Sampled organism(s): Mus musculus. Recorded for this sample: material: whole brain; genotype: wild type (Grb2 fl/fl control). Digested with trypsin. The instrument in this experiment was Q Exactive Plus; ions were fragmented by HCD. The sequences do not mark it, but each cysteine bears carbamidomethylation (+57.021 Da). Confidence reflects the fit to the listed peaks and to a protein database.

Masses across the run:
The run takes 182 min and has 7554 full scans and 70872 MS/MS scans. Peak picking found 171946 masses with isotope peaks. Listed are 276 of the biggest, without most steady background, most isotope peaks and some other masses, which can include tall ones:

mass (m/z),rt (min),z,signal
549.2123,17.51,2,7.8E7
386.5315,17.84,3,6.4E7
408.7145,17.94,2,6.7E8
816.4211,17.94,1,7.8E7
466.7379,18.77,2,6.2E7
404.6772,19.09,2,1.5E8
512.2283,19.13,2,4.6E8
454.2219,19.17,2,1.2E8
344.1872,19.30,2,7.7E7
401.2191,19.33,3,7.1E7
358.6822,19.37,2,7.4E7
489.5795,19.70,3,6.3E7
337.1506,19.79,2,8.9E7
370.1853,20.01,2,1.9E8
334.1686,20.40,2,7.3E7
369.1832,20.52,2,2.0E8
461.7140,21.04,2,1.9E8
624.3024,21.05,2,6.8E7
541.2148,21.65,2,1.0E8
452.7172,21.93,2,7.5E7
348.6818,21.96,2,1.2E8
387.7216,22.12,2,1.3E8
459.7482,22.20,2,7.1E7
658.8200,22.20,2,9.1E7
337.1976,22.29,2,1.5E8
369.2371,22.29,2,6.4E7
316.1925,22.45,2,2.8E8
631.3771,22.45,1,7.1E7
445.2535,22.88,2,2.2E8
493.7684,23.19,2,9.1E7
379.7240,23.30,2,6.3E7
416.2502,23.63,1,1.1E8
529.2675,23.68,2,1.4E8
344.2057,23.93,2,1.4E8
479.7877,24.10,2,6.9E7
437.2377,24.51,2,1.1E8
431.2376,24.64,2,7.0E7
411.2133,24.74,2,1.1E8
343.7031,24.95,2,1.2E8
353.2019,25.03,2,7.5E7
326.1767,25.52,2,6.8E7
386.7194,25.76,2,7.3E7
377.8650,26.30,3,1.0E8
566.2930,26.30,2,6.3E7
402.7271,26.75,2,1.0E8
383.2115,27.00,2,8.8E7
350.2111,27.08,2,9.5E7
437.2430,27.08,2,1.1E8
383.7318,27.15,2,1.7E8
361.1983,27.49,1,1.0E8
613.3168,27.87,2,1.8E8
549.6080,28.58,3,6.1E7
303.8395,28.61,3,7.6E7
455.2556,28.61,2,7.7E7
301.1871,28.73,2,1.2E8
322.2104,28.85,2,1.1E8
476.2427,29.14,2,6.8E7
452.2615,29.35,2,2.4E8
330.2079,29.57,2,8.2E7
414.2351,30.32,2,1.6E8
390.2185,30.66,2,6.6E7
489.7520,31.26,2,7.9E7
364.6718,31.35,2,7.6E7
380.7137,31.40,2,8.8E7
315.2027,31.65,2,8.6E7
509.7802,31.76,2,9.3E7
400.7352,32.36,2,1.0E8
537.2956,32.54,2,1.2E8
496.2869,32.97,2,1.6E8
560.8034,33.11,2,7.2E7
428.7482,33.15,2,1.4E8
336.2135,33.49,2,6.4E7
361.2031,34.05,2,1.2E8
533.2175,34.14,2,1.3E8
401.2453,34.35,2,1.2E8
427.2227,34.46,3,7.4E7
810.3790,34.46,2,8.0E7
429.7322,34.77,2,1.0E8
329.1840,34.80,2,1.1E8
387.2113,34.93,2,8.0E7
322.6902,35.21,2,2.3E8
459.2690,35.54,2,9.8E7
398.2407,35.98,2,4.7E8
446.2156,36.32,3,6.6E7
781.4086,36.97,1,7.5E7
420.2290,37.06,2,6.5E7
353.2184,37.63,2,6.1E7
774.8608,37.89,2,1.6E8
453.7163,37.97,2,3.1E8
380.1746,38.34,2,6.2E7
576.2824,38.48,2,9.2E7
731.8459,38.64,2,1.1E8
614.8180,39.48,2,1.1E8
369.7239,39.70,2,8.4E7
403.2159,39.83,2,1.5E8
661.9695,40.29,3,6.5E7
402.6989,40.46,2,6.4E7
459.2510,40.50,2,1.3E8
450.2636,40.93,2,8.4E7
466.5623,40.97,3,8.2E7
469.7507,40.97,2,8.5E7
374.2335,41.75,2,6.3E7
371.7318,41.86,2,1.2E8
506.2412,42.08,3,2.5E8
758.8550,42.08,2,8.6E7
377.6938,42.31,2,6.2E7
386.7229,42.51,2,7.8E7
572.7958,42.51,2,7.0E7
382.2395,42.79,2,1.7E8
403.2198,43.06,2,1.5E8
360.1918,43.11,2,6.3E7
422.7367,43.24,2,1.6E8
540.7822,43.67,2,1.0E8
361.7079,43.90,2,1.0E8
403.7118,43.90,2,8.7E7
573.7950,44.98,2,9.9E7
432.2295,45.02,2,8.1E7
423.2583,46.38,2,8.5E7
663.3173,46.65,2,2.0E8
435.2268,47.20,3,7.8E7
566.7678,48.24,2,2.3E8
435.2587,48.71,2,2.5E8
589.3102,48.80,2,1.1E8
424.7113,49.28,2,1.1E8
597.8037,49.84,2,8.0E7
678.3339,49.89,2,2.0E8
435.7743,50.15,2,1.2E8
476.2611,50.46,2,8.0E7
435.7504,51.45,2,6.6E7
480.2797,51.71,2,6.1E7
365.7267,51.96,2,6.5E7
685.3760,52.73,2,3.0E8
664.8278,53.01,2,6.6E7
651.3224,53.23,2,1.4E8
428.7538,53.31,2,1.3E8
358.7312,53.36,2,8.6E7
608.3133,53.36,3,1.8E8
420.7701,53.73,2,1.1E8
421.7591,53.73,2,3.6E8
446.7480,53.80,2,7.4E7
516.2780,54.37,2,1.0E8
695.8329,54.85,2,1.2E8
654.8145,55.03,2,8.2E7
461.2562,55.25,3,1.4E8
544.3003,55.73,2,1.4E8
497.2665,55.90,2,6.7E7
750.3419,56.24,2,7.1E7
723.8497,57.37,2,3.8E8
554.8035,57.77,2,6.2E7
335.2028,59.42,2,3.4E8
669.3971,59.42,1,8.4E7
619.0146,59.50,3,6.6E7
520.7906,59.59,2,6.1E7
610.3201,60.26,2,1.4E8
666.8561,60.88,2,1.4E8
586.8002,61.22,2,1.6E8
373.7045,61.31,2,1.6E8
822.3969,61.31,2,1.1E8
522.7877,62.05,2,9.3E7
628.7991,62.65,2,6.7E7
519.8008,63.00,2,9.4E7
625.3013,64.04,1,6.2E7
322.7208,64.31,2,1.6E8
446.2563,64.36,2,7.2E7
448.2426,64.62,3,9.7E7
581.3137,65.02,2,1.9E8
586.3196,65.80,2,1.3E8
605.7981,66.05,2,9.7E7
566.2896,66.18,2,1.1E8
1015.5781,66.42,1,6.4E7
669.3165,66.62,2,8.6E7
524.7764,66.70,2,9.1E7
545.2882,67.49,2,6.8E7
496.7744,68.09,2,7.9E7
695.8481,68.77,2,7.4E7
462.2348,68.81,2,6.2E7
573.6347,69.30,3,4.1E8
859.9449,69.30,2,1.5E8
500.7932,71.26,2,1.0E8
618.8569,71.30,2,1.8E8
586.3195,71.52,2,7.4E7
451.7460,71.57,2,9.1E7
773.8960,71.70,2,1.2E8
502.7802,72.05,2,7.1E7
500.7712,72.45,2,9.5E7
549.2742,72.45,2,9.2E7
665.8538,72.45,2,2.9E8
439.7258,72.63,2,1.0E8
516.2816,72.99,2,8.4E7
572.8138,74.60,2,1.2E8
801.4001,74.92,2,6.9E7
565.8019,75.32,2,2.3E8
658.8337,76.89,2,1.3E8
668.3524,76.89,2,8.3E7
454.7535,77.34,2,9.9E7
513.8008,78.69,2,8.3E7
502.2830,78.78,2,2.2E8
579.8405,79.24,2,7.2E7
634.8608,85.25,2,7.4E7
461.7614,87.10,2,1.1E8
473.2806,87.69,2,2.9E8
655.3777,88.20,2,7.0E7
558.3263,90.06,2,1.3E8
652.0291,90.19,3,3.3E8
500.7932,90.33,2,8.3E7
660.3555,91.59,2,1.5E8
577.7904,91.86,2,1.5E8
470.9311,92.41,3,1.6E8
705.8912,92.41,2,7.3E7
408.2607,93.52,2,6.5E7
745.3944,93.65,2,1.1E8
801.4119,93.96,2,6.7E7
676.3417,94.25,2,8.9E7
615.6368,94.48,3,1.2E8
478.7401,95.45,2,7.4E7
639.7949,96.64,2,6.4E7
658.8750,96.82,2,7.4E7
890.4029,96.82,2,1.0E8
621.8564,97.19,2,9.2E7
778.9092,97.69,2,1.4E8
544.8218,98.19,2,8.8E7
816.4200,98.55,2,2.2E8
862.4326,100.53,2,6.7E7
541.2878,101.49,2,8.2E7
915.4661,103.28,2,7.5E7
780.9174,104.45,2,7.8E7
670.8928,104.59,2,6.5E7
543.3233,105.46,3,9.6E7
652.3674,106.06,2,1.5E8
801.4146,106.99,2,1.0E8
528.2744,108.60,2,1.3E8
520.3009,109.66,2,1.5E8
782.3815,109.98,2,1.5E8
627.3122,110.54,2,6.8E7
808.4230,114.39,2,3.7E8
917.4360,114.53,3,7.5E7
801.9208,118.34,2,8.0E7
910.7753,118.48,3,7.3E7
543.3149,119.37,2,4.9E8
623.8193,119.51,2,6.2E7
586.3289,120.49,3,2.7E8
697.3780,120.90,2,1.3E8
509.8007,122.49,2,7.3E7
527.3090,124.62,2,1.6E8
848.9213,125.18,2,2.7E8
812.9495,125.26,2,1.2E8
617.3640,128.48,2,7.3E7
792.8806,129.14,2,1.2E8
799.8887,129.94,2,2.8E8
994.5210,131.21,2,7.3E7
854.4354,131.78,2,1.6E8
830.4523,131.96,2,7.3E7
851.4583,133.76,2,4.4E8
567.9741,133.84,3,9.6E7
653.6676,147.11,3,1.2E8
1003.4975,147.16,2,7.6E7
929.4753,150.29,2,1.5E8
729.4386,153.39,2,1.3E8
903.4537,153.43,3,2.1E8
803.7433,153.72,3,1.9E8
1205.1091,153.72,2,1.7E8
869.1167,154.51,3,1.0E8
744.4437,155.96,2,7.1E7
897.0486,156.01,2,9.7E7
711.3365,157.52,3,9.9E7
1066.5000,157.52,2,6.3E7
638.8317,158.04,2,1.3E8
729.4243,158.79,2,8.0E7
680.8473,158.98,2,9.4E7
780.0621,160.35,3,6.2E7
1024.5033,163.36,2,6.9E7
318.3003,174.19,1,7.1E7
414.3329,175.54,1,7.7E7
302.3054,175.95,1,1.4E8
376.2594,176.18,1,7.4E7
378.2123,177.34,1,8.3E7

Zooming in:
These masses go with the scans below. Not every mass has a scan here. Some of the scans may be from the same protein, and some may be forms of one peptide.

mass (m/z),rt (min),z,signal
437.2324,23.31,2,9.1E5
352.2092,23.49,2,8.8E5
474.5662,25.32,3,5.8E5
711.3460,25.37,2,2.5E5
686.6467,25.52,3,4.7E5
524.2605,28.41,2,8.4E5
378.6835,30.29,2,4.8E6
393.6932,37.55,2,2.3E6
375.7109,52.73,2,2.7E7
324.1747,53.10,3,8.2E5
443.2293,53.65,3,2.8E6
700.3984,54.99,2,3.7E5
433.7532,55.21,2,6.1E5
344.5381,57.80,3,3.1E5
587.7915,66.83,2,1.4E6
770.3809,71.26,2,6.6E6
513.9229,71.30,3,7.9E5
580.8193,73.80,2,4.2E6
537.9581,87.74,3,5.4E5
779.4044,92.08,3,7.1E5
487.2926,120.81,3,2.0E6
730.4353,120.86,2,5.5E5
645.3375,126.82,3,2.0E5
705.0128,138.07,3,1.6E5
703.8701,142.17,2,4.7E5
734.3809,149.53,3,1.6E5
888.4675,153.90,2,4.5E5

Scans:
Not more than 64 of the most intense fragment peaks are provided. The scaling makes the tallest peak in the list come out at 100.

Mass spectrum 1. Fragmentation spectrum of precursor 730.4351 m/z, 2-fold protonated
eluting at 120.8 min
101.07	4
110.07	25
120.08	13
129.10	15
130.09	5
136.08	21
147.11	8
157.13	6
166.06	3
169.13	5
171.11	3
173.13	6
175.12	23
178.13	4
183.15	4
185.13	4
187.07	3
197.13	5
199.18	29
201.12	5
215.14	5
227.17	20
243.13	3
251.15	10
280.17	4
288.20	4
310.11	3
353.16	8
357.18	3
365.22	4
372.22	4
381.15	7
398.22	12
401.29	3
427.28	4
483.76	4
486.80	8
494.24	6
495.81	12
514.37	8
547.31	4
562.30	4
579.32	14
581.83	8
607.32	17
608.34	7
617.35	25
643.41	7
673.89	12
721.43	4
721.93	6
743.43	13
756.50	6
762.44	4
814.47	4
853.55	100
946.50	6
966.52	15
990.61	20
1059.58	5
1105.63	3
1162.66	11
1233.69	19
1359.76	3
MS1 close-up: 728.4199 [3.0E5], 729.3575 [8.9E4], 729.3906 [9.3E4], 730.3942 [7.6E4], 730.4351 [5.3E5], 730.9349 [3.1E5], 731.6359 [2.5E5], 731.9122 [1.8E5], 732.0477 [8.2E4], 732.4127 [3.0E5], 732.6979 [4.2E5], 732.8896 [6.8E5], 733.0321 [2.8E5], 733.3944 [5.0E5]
Match: LLAGDHPIELLLR
Match confidence: secure, 99%
Annotation: 110.07 = immonium H | 157.13 = internal LA-CO | 175.12 = y1 | 185.13 = internal LA | 199.18 = a2 | 215.14 = internal IE-CO | 227.17 = b2 | 243.13 = internal IE | 288.20 = y2 | 310.11 = internal GDH | 357.18 = internal LAGD | 381.15 = internal AGDH | 401.29 = y3 | 427.28 = y7++ | 486.80 = y8-H2O++ | 495.81 = y8++ | 514.37 = y4 | 579.32 = a6 | 581.83 = y10++ | 607.32 = b6 | 617.35 = y11++ | 643.41 = y5 | 673.89 = y12++ | 721.43 = precursor-H2O++ | 721.93 = precursor-H2O++ isotope | 756.50 = y6 | 853.55 = y7 | 946.50 = b9 | 990.61 = y8 | 1059.58 = b10 | 1105.63 = y9 | 1162.66 = y10 | 1233.69 = y11

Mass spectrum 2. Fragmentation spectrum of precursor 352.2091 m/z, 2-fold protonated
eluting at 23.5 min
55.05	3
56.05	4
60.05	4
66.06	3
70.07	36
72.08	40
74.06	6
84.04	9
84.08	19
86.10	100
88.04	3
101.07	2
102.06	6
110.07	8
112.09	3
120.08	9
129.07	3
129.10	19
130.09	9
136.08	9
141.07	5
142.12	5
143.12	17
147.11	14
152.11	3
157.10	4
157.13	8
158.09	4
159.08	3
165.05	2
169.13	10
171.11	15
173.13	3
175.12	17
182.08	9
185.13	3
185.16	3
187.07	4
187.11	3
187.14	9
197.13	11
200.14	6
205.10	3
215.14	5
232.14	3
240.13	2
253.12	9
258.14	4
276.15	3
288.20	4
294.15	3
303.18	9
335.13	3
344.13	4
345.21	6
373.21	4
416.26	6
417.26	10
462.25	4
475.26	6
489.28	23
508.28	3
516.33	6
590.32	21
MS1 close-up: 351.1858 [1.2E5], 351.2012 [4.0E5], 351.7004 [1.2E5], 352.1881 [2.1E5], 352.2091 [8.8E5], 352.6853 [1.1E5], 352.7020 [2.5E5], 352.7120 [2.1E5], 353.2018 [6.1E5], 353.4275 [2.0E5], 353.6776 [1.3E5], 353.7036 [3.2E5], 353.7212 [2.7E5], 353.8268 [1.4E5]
Match: TISVAGR
Match confidence: favoured, 75%
Competing matches: TIVGTGR, outside chance, 10%
More than one peptide fits the precursor and some of the fragments.
Annotation (best match): 60.05 = immonium S | 72.08 = immonium V | 74.06 = a1 | 86.10 = immonium L/I | 112.09 = immonium R-NH3 | 158.09 = y1-NH3 | 175.12 = y1 | 187.14 = a2 | 197.13 = b2-H2O | 215.14 = b2 | 232.14 = y2 | 240.13 = internal SVA-H2O | 258.14 = internal SVA | 303.18 = y3 | 489.28 = y5

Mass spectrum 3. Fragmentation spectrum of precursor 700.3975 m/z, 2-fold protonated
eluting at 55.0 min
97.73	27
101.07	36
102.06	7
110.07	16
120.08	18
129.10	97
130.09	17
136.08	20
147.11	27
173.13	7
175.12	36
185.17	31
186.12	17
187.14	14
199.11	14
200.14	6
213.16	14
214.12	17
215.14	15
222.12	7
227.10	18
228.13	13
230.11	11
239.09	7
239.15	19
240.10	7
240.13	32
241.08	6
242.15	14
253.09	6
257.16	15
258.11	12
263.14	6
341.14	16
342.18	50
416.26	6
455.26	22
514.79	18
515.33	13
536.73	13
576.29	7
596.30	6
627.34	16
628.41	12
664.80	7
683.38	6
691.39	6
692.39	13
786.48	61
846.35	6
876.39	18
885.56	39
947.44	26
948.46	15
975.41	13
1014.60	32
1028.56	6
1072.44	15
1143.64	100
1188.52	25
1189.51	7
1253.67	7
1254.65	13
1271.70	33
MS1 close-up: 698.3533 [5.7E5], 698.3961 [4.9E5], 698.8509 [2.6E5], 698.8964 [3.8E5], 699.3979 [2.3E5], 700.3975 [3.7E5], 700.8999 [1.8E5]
Match: KQEEVSAIVIQR
Match confidence: secure, 99%
Annotation: 101.07 = immonium Q | 102.06 = immonium E | 175.12 = y1 | 185.17 = internal IV-CO | 213.16 = internal IV | 230.11 = internal QE-CO | 239.15 = b2-H2O | 240.10 = internal QE-H2O | 240.13 = b2-NH3 | 242.15 = internal IQ | 257.16 = b2 | 258.11 = internal QE | 416.26 = y3 | 515.33 = y4 | 596.30 = b5-H2O | 627.34 = y11-H2O++ | 628.41 = y5 | 691.39 = precursor-H2O++ | 786.48 = y7 | 885.56 = y8 | 1014.60 = y9 | 1143.64 = y10 | 1253.67 = y11-H2O | 1271.70 = y11

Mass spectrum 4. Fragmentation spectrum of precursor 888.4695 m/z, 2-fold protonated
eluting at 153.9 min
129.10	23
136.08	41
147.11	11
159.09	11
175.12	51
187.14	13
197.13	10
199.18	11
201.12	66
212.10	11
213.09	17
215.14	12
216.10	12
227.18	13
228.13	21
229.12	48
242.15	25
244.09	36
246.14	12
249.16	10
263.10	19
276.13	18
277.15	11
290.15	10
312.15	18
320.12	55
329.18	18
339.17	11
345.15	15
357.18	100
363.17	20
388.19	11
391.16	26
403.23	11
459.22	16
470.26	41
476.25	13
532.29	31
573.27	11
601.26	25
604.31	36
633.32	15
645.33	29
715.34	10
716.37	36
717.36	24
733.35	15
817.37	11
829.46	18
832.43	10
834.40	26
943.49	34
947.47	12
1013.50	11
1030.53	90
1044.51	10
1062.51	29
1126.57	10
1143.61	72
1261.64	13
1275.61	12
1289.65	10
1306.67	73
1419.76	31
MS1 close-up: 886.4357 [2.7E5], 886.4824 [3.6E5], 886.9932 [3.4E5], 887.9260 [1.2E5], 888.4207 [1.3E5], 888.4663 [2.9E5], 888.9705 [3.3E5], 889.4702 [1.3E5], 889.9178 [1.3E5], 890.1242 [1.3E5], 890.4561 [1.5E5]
Match: DLQLYLSNLANQIDR
Match confidence: secure, 99%
Annotation: 136.08 = immonium Y | 175.12 = y1 | 201.12 = a2 | 228.13 = internal NL | 229.12 = b2 | 242.15 = internal LQ | 249.16 = internal LY-CO | 277.15 = internal LY | 290.15 = y2 | 329.18 = a3 | 339.17 = b3-H2O | 357.18 = b3 | 403.23 = y3 | 470.26 = b4 | 633.32 = b5 | 645.33 = y5 | 716.37 = y6 | 829.46 = y7 | 943.49 = y8 | 1013.50 = y9-NH3 | 1030.53 = y9 | 1143.61 = y10 | 1289.65 = y11-NH3 | 1306.67 = y11 | 1419.76 = y12

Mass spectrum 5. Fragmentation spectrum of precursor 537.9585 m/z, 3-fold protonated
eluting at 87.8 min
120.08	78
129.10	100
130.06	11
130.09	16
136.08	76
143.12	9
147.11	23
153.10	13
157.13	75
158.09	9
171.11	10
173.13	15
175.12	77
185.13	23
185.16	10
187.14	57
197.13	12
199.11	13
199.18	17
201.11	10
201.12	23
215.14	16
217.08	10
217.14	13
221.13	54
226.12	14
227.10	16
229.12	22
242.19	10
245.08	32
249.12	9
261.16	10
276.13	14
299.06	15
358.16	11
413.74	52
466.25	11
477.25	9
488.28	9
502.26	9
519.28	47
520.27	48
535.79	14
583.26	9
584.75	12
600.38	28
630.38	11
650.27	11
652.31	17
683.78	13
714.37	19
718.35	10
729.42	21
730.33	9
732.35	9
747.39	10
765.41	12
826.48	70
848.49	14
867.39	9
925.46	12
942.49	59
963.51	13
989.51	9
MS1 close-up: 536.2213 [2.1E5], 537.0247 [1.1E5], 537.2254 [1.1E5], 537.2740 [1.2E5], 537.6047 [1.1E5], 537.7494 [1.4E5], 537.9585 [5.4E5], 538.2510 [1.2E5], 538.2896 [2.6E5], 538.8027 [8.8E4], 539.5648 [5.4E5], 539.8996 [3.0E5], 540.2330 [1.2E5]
Match: ALDEIKPLEDLNNK
Match confidence: secure, 99%
Annotation: 129.10 = y1-H2O | 130.09 = y1-NH3 | 147.11 = y1 | 157.13 = a2 | 185.13 = b2 | 261.16 = y2 | 358.16 = y6-NH3++ | 488.28 = y4 | 535.79 = y9++ | 714.37 = y12++ | 732.35 = y6 | 925.46 = y8-NH3 | 942.49 = y8

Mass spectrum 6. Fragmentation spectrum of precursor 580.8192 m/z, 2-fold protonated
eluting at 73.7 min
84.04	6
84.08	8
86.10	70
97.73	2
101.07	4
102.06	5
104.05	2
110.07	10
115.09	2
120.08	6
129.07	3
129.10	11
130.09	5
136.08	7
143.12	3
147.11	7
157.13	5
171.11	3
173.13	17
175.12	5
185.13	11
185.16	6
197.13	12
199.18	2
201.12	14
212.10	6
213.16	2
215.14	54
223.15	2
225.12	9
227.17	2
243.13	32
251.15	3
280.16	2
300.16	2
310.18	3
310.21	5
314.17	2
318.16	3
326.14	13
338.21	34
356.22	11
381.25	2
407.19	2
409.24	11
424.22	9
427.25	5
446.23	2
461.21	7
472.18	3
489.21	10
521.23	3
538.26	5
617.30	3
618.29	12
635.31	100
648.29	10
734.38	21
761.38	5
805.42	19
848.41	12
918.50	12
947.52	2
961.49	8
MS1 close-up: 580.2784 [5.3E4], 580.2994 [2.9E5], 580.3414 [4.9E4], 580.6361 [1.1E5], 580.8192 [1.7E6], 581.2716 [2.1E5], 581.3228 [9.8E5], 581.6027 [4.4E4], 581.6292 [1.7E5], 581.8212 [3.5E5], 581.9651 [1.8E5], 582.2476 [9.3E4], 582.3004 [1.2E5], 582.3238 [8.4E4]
Match: ELLAVPNNYK
Match confidence: secure, 99%
Annotation: 84.04 = immonium E-H2O | 84.08 = immonium K-NH3 | 86.10 = immonium L/I | 102.06 = a1 | 129.10 = y1-H2O | 130.09 = y1-NH3 | 136.08 = immonium Y | 143.12 = internal AV-CO | 147.11 = y1 | 157.13 = internal LA-CO | 171.11 = internal AV | 185.13 = internal LA | 197.13 = internal VP | 199.18 = internal LL-CO | 212.10 = internal PN | 215.14 = a2 | 225.12 = b2-H2O | 227.17 = internal LL | 243.13 = b2 | 310.18 = y2 | 318.16 = y5++ | 326.14 = internal PNN | 338.21 = b3-H2O | 356.22 = b3 | 407.19 = y3-NH3 | 409.24 = b4-H2O | 424.22 = y3 | 427.25 = b4 | 489.21 = internal PNNY | 521.23 = y4-NH3 | 538.26 = y4 | 618.29 = y5-NH3 | 635.31 = y5 | 734.38 = y6 | 805.42 = y7 | 918.50 = y8

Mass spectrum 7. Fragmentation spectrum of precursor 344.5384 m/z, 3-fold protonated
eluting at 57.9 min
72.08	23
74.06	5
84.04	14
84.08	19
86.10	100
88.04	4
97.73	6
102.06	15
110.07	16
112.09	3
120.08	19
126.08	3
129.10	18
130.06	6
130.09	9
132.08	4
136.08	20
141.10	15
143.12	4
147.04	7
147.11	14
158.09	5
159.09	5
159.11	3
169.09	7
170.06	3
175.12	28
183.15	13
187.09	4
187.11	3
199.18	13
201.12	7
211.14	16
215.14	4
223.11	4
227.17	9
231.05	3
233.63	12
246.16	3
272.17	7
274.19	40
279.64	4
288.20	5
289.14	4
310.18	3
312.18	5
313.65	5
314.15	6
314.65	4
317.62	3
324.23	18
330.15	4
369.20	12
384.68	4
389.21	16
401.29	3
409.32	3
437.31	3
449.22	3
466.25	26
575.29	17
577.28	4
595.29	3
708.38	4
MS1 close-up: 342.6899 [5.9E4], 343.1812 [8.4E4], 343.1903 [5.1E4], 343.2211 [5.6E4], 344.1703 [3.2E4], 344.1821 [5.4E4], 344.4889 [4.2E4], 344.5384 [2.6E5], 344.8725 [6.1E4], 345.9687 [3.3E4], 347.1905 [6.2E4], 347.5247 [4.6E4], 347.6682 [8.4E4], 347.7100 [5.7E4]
Match: PLLLEPGHR
Match confidence: secure, 99%
Annotation: 84.04 = immonium E-H2O | 86.10 = immonium L/I | 102.06 = immonium E | 110.07 = immonium H | 112.09 = immonium R-NH3 | 158.09 = y1-NH3 | 175.12 = y1 | 183.15 = a2 | 199.18 = internal LL-CO | 211.14 = b2 | 227.17 = internal LL | 233.63 = y4++ | 289.14 = y5-H2O++ | 312.18 = y2 | 324.23 = b3 | 369.20 = y3 | 409.32 = a4 | 437.31 = b4 | 449.22 = y4-NH3 | 466.25 = y4 | 577.28 = y5-H2O | 595.29 = y5 | 708.38 = y6

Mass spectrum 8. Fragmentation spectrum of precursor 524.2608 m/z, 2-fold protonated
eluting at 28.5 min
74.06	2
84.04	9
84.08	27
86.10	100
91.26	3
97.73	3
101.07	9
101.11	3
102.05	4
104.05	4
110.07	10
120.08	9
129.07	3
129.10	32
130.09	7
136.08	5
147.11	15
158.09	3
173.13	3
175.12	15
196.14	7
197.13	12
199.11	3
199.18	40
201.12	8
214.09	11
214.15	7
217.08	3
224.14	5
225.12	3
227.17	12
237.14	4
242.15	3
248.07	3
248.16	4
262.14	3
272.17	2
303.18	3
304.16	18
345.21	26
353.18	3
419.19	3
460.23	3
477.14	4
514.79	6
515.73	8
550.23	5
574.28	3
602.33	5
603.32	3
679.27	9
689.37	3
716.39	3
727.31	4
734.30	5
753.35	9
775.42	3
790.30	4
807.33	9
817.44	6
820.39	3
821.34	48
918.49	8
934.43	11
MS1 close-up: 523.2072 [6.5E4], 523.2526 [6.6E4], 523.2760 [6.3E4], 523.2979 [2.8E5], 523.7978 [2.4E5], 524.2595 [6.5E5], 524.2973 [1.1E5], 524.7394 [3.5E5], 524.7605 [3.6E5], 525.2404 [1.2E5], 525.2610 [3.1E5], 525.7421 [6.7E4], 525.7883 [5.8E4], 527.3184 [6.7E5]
Match: ILSCNDPTK
Match confidence: secure, 99%
Annotation: 74.06 = immonium T | 84.08 = immonium K-NH3 | 86.10 = immonium L/I | 101.11 = immonium K | 129.10 = y1-H2O | 130.09 = y1-NH3 | 147.11 = y1 | 173.13 = internal LS-CO | 199.11 = internal PT | 199.18 = a2 | 201.12 = internal LS | 227.17 = b2 | 248.07 = internal SC | 248.16 = y2 | 345.21 = y3 | 477.14 = internal SCND | 574.28 = y5 | 821.34 = y7 | 934.43 = y8

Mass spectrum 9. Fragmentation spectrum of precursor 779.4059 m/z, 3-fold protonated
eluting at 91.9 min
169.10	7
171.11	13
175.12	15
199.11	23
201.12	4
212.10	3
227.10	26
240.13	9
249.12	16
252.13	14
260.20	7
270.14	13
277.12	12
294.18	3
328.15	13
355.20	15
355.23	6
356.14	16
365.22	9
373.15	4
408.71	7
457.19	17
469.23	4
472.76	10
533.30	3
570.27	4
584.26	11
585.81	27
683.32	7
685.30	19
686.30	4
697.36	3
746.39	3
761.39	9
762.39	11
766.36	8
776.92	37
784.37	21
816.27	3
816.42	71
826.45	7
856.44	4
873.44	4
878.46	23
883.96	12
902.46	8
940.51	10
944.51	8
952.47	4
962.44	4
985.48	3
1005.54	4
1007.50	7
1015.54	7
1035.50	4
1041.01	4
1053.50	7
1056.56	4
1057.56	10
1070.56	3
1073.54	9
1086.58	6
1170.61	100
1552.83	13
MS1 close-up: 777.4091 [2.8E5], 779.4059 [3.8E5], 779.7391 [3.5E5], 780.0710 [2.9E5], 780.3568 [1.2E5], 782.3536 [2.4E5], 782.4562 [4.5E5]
Match: TPEEIDVPATIPEKPGELSASR
Match confidence: secure, 98%
Annotation: 169.10 = internal PA | 171.11 = a2 | 175.12 = y1 | 199.11 = b2 | 201.12 = internal LS | 227.10 = internal PE | 252.13 = internal PAT-H2O | 270.14 = internal PAT | 328.15 = b3 | 355.20 = internal PEK | 356.14 = internal PEE | 408.71 = y8++ | 457.19 = b4 | 469.23 = internal PEEI | 472.76 = y9++ | 533.30 = y5 | 570.27 = b5 | 584.26 = internal PEEID | 585.81 = y11++ | 683.32 = internal PEEIDV | 685.30 = b6 | 766.36 = b7-H2O | 776.92 = y15++ | 784.37 = b7 | 816.42 = y8 | 826.45 = y16++ | 883.96 = y17++ | 902.46 = b17++ | 940.51 = y18++ | 944.51 = y9 | 952.47 = b9 | 1035.50 = b10-H2O | 1053.50 = b10 | 1073.54 = y10 | 1170.61 = y11 | 1552.83 = y15

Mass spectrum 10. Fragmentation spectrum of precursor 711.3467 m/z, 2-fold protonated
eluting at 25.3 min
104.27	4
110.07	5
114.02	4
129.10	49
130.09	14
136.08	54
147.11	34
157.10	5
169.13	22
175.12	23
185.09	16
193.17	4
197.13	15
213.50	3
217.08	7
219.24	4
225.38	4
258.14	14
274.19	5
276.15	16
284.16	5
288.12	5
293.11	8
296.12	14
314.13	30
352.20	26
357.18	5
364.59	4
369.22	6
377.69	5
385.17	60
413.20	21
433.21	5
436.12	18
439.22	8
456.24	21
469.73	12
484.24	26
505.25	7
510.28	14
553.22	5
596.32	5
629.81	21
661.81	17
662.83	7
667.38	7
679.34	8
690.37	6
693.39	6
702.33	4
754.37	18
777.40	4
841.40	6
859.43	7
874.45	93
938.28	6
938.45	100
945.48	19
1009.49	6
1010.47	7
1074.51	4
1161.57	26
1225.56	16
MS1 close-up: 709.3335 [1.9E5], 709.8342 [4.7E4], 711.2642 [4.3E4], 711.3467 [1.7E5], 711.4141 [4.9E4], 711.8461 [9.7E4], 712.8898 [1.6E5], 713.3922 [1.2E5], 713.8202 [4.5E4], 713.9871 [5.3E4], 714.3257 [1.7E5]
Match: VPSEAPSPM[Oxidation]PTHR
Match confidence: secure, 99%
Annotation: 110.07 = immonium H | 169.13 = a2 | 175.12 = y1 | 197.13 = b2 | 284.16 = b3 | 288.12 = internal SEA | 296.12 = internal PSE-H2O | 314.13 = internal PSE | 377.69 = y6++ | 385.17 = internal PSEA | 413.20 = b4 | 456.24 = a5 | 469.73 = y8++ | 484.24 = b5 | 505.25 = y9++ | 510.28 = y4 | 629.81 = y12-CH4SO++ | 661.81 = y12++ | 679.34 = precursor-CH4SO++ | 690.37 = y6-CH4SO | 702.33 = precursor-H2O++ | 754.37 = y6 | 841.40 = y7 | 874.45 = y8-CH4SO | 938.45 = y8 | 1009.49 = y9 | 1225.56 = y11

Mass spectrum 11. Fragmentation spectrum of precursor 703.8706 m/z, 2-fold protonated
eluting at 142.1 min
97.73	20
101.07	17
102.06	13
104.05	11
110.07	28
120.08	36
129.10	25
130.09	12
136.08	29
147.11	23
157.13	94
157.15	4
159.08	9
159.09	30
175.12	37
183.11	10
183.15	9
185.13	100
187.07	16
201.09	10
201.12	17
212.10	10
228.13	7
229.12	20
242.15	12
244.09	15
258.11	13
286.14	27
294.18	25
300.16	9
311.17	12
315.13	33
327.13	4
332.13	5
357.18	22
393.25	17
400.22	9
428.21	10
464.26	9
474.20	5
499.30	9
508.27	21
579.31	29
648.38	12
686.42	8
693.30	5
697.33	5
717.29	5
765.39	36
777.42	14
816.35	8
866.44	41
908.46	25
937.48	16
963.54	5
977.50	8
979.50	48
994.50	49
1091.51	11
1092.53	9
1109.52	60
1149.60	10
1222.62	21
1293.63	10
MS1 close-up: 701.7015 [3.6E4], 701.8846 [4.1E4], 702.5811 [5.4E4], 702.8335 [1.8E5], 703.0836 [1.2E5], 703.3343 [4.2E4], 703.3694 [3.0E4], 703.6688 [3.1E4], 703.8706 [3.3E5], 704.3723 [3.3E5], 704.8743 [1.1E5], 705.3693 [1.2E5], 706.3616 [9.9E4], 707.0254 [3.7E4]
Match: LALDGATWADVFK
Match confidence: secure, 99%
Annotation: 120.08 = immonium F | 129.10 = y1-H2O | 130.09 = y1-NH3 | 147.11 = y1 | 157.13 = a2 | 159.08 = internal AD-CO | 159.09 = immonium W | 185.13 = b2 | 187.07 = internal AD | 201.12 = internal LD-CO | 229.12 = internal LD | 244.09 = internal DGA | 286.14 = internal LDG | 294.18 = y2 | 300.16 = internal ALD | 357.18 = internal ALDG | 393.25 = y3 | 474.20 = internal TWAD | 508.27 = y4 | 579.31 = y5 | 765.39 = y6 | 866.44 = y7 | 937.48 = y8 | 994.50 = y9 | 1091.51 = y10-H2O | 1109.52 = y10 | 1222.62 = y11

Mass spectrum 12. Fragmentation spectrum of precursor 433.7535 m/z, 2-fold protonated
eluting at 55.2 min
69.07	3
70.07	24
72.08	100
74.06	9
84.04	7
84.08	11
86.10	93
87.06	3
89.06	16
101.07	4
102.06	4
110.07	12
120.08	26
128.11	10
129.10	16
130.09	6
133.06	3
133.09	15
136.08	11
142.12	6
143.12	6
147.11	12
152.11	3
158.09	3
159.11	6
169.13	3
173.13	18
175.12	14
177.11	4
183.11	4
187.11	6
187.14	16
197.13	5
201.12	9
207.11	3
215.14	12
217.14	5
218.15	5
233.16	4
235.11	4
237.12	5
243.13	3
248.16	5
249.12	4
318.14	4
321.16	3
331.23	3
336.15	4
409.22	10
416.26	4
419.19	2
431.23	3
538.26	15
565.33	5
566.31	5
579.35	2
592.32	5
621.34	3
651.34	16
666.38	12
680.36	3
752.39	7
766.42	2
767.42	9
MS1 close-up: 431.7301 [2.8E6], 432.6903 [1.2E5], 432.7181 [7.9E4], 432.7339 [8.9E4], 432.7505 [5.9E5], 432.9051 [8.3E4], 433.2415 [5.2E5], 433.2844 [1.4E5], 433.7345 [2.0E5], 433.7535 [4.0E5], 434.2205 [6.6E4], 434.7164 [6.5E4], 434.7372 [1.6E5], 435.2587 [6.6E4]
Match: VTSFTLAK
Match confidence: secure, 99%
Annotation: 72.08 = immonium V | 74.06 = immonium T | 84.08 = immonium K-NH3 | 86.10 = immonium L/I | 120.08 = immonium F | 129.10 = y1-H2O | 130.09 = y1-NH3 | 147.11 = y1 | 173.13 = a2 | 183.11 = b2-H2O | 187.14 = internal TL-CO | 197.13 = internal TL-H2O | 201.12 = b2 | 207.11 = internal SF-CO | 215.14 = internal TL | 218.15 = y2 | 235.11 = internal SF | 249.12 = internal FT | 318.14 = internal TSF-H2O | 331.23 = y3 | 336.15 = internal TSF | 579.35 = y5 | 666.38 = y6

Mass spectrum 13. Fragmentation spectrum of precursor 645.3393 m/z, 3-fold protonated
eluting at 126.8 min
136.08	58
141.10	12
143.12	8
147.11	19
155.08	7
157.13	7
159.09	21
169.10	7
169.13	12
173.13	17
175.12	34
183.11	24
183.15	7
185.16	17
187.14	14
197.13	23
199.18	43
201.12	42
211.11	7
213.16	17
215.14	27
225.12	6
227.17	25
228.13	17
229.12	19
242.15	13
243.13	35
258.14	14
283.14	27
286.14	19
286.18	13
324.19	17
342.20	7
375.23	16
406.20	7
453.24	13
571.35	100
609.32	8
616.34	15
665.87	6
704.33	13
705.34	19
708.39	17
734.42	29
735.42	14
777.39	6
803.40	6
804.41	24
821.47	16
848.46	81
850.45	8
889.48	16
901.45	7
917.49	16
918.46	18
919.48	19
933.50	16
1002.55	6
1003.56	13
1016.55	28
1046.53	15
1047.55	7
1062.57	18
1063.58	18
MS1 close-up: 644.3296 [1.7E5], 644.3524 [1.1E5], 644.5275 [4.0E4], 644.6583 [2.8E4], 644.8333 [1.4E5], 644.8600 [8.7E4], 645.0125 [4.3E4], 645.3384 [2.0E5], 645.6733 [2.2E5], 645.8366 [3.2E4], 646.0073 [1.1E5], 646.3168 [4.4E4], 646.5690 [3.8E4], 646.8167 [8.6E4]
Match: EVLEYLGNPANYPVSIR
Match confidence: secure, 99%
Annotation: 136.08 = immonium Y | 141.10 = internal PA-CO | 169.10 = internal PA | 169.13 = internal PV-CO | 175.12 = y1 | 185.16 = internal VL-CO | 197.13 = internal PV | 201.12 = a2 | 211.11 = b2-H2O | 213.16 = internal VL | 215.14 = internal LE-CO | 225.12 = internal LE-H2O | 229.12 = b2 | 243.13 = internal LE | 283.14 = internal NPA | 286.18 = y5++ | 324.19 = b3-H2O | 342.20 = b3 | 375.23 = y3 | 406.20 = internal LEY | 453.24 = b4-H2O | 571.35 = y5 | 734.42 = y6 | 804.41 = b7 | 848.46 = y7 | 918.46 = b8 | 1016.55 = y9

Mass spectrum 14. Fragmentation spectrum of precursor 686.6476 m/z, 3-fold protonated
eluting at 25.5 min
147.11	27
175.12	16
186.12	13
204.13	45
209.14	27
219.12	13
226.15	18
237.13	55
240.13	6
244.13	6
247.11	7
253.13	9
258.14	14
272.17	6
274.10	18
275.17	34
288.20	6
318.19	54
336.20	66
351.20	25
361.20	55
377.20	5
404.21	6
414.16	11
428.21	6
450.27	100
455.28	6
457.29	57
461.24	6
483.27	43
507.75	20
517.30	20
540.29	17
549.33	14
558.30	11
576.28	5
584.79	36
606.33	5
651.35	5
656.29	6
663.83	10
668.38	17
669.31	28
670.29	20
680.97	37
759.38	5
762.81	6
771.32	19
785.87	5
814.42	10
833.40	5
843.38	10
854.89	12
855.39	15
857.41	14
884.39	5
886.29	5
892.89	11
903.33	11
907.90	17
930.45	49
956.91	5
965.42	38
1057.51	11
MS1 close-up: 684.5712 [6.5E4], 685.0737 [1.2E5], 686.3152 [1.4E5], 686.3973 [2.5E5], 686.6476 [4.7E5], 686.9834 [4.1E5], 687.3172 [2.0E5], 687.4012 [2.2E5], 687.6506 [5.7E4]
Match: KDEDDENGPKPNSDLEAGK
Match confidence: secure, 99%
Annotation: 147.11 = y1 | 186.12 = y2-H2O | 204.13 = y2 | 244.13 = b2 | 258.14 = y3-NH3 | 275.17 = y3 | 404.21 = y4 | 414.16 = internal PNSD | 517.30 = y5 | 656.29 = internal PNSDLE | 663.83 = y13++ | 670.29 = b12++ | 680.97 = precursor-NH3+++ | 762.81 = b14-NH3++ | 771.32 = b14++ | 785.87 = y15++ | 833.40 = y8 | 843.38 = y16++ | 886.29 = b8-NH3 | 903.33 = b8 | 907.90 = y17++ | 930.45 = y9 | 956.91 = y18-NH3++ | 965.42 = y18++

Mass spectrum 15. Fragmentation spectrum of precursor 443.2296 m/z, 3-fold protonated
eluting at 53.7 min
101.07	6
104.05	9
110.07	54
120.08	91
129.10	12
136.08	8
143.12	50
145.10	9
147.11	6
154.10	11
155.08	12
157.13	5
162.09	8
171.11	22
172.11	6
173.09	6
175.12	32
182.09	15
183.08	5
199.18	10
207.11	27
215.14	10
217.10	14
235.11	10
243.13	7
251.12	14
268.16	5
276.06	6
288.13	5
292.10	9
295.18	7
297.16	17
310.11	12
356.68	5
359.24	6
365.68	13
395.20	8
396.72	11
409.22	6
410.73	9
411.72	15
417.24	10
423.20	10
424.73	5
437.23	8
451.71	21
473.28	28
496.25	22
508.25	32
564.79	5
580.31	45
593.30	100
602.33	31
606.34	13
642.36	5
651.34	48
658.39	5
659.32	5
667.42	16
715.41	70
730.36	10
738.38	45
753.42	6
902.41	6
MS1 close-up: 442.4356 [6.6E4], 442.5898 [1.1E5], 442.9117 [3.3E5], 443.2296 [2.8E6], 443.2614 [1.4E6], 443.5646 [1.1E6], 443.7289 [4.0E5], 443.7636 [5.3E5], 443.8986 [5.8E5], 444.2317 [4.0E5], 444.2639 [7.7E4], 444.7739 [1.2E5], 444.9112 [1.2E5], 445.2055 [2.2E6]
Match: QAILGDHPSSFR
Match confidence: secure, 99%
Annotation: 101.07 = a1 | 110.07 = immonium H | 120.08 = immonium F | 143.12 = internal LG-CO | 171.11 = internal LG | 172.11 = a2 | 175.12 = y1 | 182.09 = b2-H2O | 183.08 = b2-NH3 | 207.11 = internal SF-CO | 217.10 = internal SF-H2O | 235.11 = internal SF | 295.18 = b3-H2O | 297.16 = y5++ | 310.11 = internal GDH | 356.68 = y6-H2O++ | 365.68 = y6++ | 409.22 = y3 | 423.20 = y7++ | 437.23 = precursor-H2O+++ | 451.71 = y8++ | 496.25 = y4 | 508.25 = y9++ | 564.79 = y10++ | 580.31 = b6-H2O | 593.30 = y5 | 730.36 = y6 | 902.41 = y8

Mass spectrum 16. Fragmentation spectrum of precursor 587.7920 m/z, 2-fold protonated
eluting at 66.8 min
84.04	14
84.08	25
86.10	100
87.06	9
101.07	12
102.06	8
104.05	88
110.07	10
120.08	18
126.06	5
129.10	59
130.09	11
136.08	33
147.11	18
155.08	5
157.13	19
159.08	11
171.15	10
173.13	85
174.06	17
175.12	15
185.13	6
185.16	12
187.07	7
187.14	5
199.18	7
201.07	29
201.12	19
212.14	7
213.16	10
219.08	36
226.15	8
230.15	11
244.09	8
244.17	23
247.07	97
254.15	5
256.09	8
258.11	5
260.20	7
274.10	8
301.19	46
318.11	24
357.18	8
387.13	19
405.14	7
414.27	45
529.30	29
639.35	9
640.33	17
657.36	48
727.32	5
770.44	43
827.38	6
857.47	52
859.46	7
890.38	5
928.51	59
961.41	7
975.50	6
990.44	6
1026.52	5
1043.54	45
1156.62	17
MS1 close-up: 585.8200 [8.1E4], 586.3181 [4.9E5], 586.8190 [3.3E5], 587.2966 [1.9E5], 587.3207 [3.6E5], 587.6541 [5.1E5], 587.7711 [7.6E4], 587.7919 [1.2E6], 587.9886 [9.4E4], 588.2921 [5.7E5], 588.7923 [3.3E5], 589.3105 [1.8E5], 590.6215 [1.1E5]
Match: MDASIQDLGPK
Match confidence: secure, 99%
Annotation: 84.04 = immonium Q-NH3 | 84.08 = immonium K-NH3 | 86.10 = immonium L/I | 101.07 = immonium Q | 104.05 = immonium M | 129.10 = y1-H2O | 130.09 = y1-NH3 | 147.11 = y1 | 155.08 = internal GP | 159.08 = internal AS | 173.13 = internal SI-CO | 187.07 = internal DA | 201.12 = internal SI | 219.08 = a2 | 226.15 = y2-H2O | 244.09 = internal QD | 244.17 = y2 | 247.07 = b2 | 256.09 = internal DAS-H2O | 274.10 = internal DAS | 301.19 = y3 | 318.11 = b3 | 357.18 = internal IQD | 387.13 = b4-H2O | 405.14 = b4 | 414.27 = y4 | 529.30 = y5 | 639.35 = y6-H2O | 640.33 = y6-NH3 | 657.36 = y6 | 770.44 = y7 | 857.47 = y8 | 928.51 = y9 | 1043.54 = y10

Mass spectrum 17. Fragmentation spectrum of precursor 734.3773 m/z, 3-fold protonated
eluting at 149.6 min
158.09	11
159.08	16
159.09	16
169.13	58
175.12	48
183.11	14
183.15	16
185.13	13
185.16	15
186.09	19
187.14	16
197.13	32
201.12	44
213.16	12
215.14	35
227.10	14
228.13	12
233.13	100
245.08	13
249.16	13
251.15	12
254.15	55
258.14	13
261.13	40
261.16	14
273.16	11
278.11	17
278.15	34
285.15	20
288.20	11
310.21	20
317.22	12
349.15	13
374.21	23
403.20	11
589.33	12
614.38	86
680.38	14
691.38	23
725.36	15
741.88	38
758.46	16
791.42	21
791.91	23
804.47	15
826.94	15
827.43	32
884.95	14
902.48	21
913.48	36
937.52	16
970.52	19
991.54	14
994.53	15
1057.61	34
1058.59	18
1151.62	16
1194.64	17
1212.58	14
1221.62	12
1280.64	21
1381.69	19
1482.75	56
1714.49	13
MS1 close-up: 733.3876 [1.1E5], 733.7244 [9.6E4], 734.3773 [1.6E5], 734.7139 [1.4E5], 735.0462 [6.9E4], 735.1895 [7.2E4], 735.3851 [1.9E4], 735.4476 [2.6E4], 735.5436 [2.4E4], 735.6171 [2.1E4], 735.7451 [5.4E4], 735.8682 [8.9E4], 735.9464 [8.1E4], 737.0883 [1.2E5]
Match: ASLYNAVTTEDVEKLAAFMK
Match confidence: secure, 99%
Annotation: 159.08 = b2 | 254.15 = b3-H2O | 261.13 = y2-NH3 | 278.15 = y2 | 285.15 = internal NAV | 349.15 = internal YNA | 680.38 = y6 | 741.88 = y13++ | 791.42 = y14++ | 791.91 = y14++ isotope | 826.94 = y15++ | 937.52 = y8 | 1151.62 = y10 | 1280.64 = y11 | 1381.69 = y12 | 1482.75 = y13

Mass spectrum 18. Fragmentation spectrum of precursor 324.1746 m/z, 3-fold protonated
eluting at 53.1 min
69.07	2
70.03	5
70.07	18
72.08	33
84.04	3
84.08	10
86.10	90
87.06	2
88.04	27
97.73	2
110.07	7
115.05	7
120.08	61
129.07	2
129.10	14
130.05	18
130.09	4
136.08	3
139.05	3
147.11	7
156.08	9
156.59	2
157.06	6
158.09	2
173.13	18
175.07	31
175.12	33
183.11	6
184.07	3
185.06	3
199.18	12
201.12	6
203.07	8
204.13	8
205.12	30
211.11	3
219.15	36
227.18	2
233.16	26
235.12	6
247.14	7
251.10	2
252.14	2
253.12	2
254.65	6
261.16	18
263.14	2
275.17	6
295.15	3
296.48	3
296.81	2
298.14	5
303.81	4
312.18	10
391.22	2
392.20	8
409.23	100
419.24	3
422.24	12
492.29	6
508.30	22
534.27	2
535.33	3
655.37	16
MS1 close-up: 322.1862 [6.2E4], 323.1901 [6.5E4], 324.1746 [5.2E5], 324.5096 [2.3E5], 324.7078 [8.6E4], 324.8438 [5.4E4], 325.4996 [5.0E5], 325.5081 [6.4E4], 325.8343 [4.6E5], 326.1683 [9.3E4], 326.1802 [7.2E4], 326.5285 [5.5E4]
Match: DSLFVPHR
Match confidence: secure, 99%
Annotation: 70.07 = immonium P | 72.08 = immonium V | 86.10 = immonium L/I | 88.04 = a1 | 110.07 = immonium H | 120.08 = immonium F | 156.59 = y2++ | 158.09 = y1-NH3 | 173.13 = internal SL-CO | 175.07 = a2 | 175.12 = y1 | 183.11 = internal SL-H2O | 185.06 = b2-H2O | 201.12 = internal SL | 203.07 = b2 | 205.12 = y3++ | 219.15 = internal FV-CO | 233.16 = internal LF-CO | 235.12 = internal PH | 247.14 = internal FV | 254.65 = y4++ | 261.16 = internal LF | 295.15 = y2-NH3 | 298.14 = b3-H2O | 312.18 = y2 | 391.22 = y3-H2O | 392.20 = y3-NH3 | 409.23 = y3 | 419.24 = y7-H2O++ | 508.30 = y4 | 655.37 = y5

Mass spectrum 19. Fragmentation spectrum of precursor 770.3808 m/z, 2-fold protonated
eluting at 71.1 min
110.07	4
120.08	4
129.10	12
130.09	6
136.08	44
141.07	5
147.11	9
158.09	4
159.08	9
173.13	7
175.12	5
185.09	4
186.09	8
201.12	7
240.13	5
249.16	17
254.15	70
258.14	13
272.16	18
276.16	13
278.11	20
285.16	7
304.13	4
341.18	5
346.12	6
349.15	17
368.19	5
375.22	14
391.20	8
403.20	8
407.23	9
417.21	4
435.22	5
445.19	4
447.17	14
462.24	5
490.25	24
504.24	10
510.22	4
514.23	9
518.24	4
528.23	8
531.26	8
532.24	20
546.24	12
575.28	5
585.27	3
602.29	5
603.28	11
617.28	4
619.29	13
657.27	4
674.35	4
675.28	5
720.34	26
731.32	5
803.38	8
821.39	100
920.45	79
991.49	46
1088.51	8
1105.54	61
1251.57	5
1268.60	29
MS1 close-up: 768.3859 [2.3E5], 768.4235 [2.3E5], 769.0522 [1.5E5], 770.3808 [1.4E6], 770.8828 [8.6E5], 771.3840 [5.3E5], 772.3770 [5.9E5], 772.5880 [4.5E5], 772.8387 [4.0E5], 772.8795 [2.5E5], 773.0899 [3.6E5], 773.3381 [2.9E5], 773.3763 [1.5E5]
Relative to scan 17, this peptide measures about 661.36 Da lighter. Recurring here: scan 17's b2. Shifted by that mass: that scan's y8 to 276.16 (y2 here), y10 to 490.25 (y4 here), y11 to 619.29 (y5 here), y12 to 720.34 (y6 here), y13 to 821.39 (y7 here).
Match: ASLYNAVTTEDVEK
Match confidence: secure, 99%
Annotation: 129.10 = y1-H2O | 130.09 = y1-NH3 | 136.08 = immonium Y | 141.07 = b2-H2O | 147.11 = y1 | 158.09 = internal NA-CO | 159.08 = b2 | 173.13 = internal SL-CO | 186.09 = internal NA | 201.12 = internal SL | 254.15 = b3-H2O | 258.14 = y2-H2O | 272.16 = b3 | 276.16 = y2 | 278.11 = internal YN | 285.16 = internal NAV | 346.12 = internal TED | 349.15 = internal YNA | 375.22 = y3 | 391.20 = internal LYN | 407.23 = a4 | 417.21 = b4-H2O | 435.22 = b4 | 445.19 = internal TEDV | 447.17 = internal TTED | 462.24 = internal LYNA | 490.25 = y4 | 531.26 = b5-H2O | 532.24 = b5-NH3 | 602.29 = b6-H2O | 603.28 = b6-NH3 | 619.29 = y5 | 720.34 = y6 | 821.39 = y7 | 920.45 = y8 | 991.49 = y9 | 1088.51 = y10-NH3 | 1105.54 = y10 | 1251.57 = y11-NH3 | 1268.60 = y11

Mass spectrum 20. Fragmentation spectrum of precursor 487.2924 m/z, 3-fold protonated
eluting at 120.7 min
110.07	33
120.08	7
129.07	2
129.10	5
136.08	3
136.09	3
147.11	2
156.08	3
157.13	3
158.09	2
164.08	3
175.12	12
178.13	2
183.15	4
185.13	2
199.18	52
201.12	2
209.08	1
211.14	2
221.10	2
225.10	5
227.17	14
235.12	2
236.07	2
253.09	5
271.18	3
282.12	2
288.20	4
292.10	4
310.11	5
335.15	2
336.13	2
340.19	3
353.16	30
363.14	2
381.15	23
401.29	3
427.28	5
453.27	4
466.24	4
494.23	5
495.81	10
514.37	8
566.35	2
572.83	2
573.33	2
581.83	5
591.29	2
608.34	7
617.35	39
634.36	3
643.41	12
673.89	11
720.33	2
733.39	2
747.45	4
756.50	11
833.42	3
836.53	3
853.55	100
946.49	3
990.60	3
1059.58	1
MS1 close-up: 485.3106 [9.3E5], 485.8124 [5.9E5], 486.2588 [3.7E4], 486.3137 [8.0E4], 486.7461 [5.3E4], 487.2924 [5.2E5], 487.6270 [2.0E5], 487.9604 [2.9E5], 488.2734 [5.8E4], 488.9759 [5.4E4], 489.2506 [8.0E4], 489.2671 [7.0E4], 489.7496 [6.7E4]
The same neutral mass as scan 1, in a different charge state and at about the same time. Recurring here: that scan's y6, y7, y7++, y8, y8++, y10++, y11++ and y12++.
Match: LLAGDHPIELLLR
Match confidence: secure, 99%
Annotation: 110.07 = immonium H | 129.07 = internal AG | 157.13 = internal LA-CO | 158.09 = y1-NH3 | 175.12 = y1 | 183.15 = internal PI-CO | 185.13 = internal LA | 199.18 = a2 | 211.14 = internal PI | 225.10 = internal DH-CO | 227.17 = b2 | 235.12 = internal HP | 253.09 = internal DH | 271.18 = y2-NH3 | 288.20 = y2 | 310.11 = internal GDH | 340.19 = internal PIE | 381.15 = internal AGDH | 401.29 = y3 | 427.28 = y7++ | 453.27 = internal PIEL | 495.81 = y8++ | 514.37 = y4 | 566.35 = internal PIELL | 572.83 = y10-H2O++ | 573.33 = y10-H2O++ isotope | 581.83 = y10++ | 608.34 = y11-H2O++ | 617.35 = y11++ | 643.41 = y5 | 673.89 = y12++ | 756.50 = y6 | 836.53 = y7-NH3 | 853.55 = y7 | 946.49 = b9 | 990.60 = y8 | 1059.58 = b10

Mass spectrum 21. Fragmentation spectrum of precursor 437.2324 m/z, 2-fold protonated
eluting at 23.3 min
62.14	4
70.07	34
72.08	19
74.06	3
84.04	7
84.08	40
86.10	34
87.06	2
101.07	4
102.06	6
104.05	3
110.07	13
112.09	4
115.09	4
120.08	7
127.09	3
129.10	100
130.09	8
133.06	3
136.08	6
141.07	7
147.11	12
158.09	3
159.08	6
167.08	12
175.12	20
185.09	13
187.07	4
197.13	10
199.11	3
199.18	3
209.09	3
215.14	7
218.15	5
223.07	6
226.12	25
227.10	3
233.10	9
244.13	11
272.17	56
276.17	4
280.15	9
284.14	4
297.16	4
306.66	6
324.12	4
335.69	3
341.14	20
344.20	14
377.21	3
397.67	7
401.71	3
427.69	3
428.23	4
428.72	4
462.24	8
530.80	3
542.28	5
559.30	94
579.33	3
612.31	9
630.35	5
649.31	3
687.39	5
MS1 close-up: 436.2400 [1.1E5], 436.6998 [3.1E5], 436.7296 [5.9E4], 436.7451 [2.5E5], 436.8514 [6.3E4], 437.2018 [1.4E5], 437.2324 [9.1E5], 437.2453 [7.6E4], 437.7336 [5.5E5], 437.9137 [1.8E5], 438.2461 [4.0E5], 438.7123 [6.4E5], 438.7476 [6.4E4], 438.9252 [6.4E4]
Match: ADKPWTR
Match confidence: probable, 90%
Annotation: 70.07 = immonium P | 74.06 = immonium T | 84.08 = immonium K-NH3 | 112.09 = immonium R-NH3 | 158.09 = y1-NH3 | 159.08 = a2 | 175.12 = y1 | 187.07 = b2 | 276.17 = y2 | 280.15 = y4++ | 297.16 = b3-H2O | 335.69 = y5-NH3++ | 344.20 = y5++ | 401.71 = y6++ | 428.23 = precursor-H2O++ | 428.72 = precursor-NH3++ | 462.24 = y3 | 559.30 = y4 | 687.39 = y5

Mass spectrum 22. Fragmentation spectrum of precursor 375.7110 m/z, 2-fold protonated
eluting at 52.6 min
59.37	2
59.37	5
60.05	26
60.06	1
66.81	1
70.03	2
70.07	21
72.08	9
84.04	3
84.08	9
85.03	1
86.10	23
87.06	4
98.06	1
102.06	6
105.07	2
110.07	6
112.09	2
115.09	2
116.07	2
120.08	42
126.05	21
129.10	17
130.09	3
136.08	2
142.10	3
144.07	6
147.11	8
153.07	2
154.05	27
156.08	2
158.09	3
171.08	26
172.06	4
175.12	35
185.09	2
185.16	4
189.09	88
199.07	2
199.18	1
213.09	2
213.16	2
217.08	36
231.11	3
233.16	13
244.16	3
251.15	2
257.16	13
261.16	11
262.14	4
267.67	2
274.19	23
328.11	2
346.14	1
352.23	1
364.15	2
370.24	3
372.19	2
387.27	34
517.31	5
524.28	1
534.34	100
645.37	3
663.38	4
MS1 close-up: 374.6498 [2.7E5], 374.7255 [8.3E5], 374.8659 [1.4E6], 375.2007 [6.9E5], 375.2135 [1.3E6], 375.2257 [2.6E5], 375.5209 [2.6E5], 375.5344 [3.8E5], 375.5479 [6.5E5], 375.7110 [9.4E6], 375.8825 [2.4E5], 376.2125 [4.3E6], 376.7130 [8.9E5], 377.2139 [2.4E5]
Match: no peptide assigned

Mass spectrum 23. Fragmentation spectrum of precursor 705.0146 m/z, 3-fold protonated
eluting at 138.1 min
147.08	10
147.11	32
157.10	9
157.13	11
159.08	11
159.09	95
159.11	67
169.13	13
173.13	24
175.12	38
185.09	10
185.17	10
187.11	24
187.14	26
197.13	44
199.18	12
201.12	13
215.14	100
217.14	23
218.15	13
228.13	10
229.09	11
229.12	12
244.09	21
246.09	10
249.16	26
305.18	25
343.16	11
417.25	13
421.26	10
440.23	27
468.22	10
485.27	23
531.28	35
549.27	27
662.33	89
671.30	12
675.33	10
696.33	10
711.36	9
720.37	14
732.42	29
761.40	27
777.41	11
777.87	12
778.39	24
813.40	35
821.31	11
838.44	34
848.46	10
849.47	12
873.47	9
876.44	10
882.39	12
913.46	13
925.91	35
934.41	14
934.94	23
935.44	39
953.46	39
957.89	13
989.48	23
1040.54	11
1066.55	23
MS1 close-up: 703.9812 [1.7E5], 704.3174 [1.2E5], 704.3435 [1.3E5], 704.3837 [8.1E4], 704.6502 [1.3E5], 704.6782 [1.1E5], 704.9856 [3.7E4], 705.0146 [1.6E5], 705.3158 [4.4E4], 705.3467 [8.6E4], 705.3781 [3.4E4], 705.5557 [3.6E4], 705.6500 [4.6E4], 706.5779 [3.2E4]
Match: MITEGCEILLDTSQTFVR
Match confidence: probable, 90%
Annotation: 175.12 = y1 | 217.14 = a2 | 421.26 = y3 | 720.37 = y6-NH3 | 821.31 = b7 | 838.44 = y7 | 934.41 = b8 | 934.94 = y16++ | 935.44 = y8-H2O | 953.46 = y8 | 1066.55 = y9

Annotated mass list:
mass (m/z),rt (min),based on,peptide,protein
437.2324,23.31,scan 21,ADKPWTR,-
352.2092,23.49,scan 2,TISVAGR (uncertain),"Cog5, if the peptide is right"
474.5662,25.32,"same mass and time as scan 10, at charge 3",VPSEAPSPM[Oxidation]PTHR,Slc6a17
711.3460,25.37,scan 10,VPSEAPSPM[Oxidation]PTHR,Slc6a17
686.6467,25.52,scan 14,KDEDDENGPKPNSDLEAGK,Scn2a
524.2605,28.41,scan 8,ILSCNDPTK,Tbc1d24
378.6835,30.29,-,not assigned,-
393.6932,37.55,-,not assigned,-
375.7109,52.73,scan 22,not assigned,-
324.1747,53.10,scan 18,DSLFVPHR,Scn2a (or a close relative)
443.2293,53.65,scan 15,QAILGDHPSSFR,Hnrnpll
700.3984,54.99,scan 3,KQEEVSAIVIQR,Scn2a
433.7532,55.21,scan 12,VTSFTLAK,Plbd2
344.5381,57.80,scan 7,PLLLEPGHR,Ttl
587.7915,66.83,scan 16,MDASIQDLGPK,Tbc1d24
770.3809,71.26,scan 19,ASLYNAVTTEDVEK,Psat1
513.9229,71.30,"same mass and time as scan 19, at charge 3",ASLYNAVTTEDVEK,Psat1
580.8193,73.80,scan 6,ELLAVPNNYK,Psat1
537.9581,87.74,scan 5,ALDEIKPLEDLNNK,Scn2a
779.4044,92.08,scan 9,TPEEIDVPATIPEKPGELSASR,Rasgrf1
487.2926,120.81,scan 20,LLAGDHPIELLLR,Sparcl1
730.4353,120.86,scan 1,LLAGDHPIELLLR,Sparcl1
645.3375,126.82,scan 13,EVLEYLGNPANYPVSIR,Trappc4
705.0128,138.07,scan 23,MITEGCEILLDTSQTFVR,Rasgrf1
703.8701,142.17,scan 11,LALDGATWADVFK,Plbd2
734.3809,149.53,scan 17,ASLYNAVTTEDVEKLAAFMK,Psat1
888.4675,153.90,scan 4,DLQLYLSNLANQIDR,Nav1

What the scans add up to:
- Scans 3, 5, 14 and 18: 4 peptides of Sodium channel protein type 2 subunit alpha (Scn2a, B1AWN6). These scans cover residues 42-60, 609-616, 1036-1049 and 1904-1915 of its 2006 residues. 1 of the peptides could also come from a close relative.
- Scans 6, 17 and 19: 3 peptides of Phosphoserine aminotransferase (Psat1, Q99K85). These scans cover residues 62-71 and 343-362 of its 370 residues.
- Scans 8 and 16: 2 peptides of TBC1 domain family member 24 (Tbc1d24, Q3UUG6). These scans cover residues 15-25 and 158-166 of its 561 residues.
- Scans 9 and 23: 2 peptides of Ras-specific guanine nucleotide-releasing factor 1 (Rasgrf1, P27671). These scans cover residues 446-463 and 798-819 of its 1262 residues.
- Scans 11 and 12: 2 peptides of Putative phospholipase B-like 2 (Plbd2, Q3TCN2). These scans cover residues 360-372 and 540-547 of its 594 residues.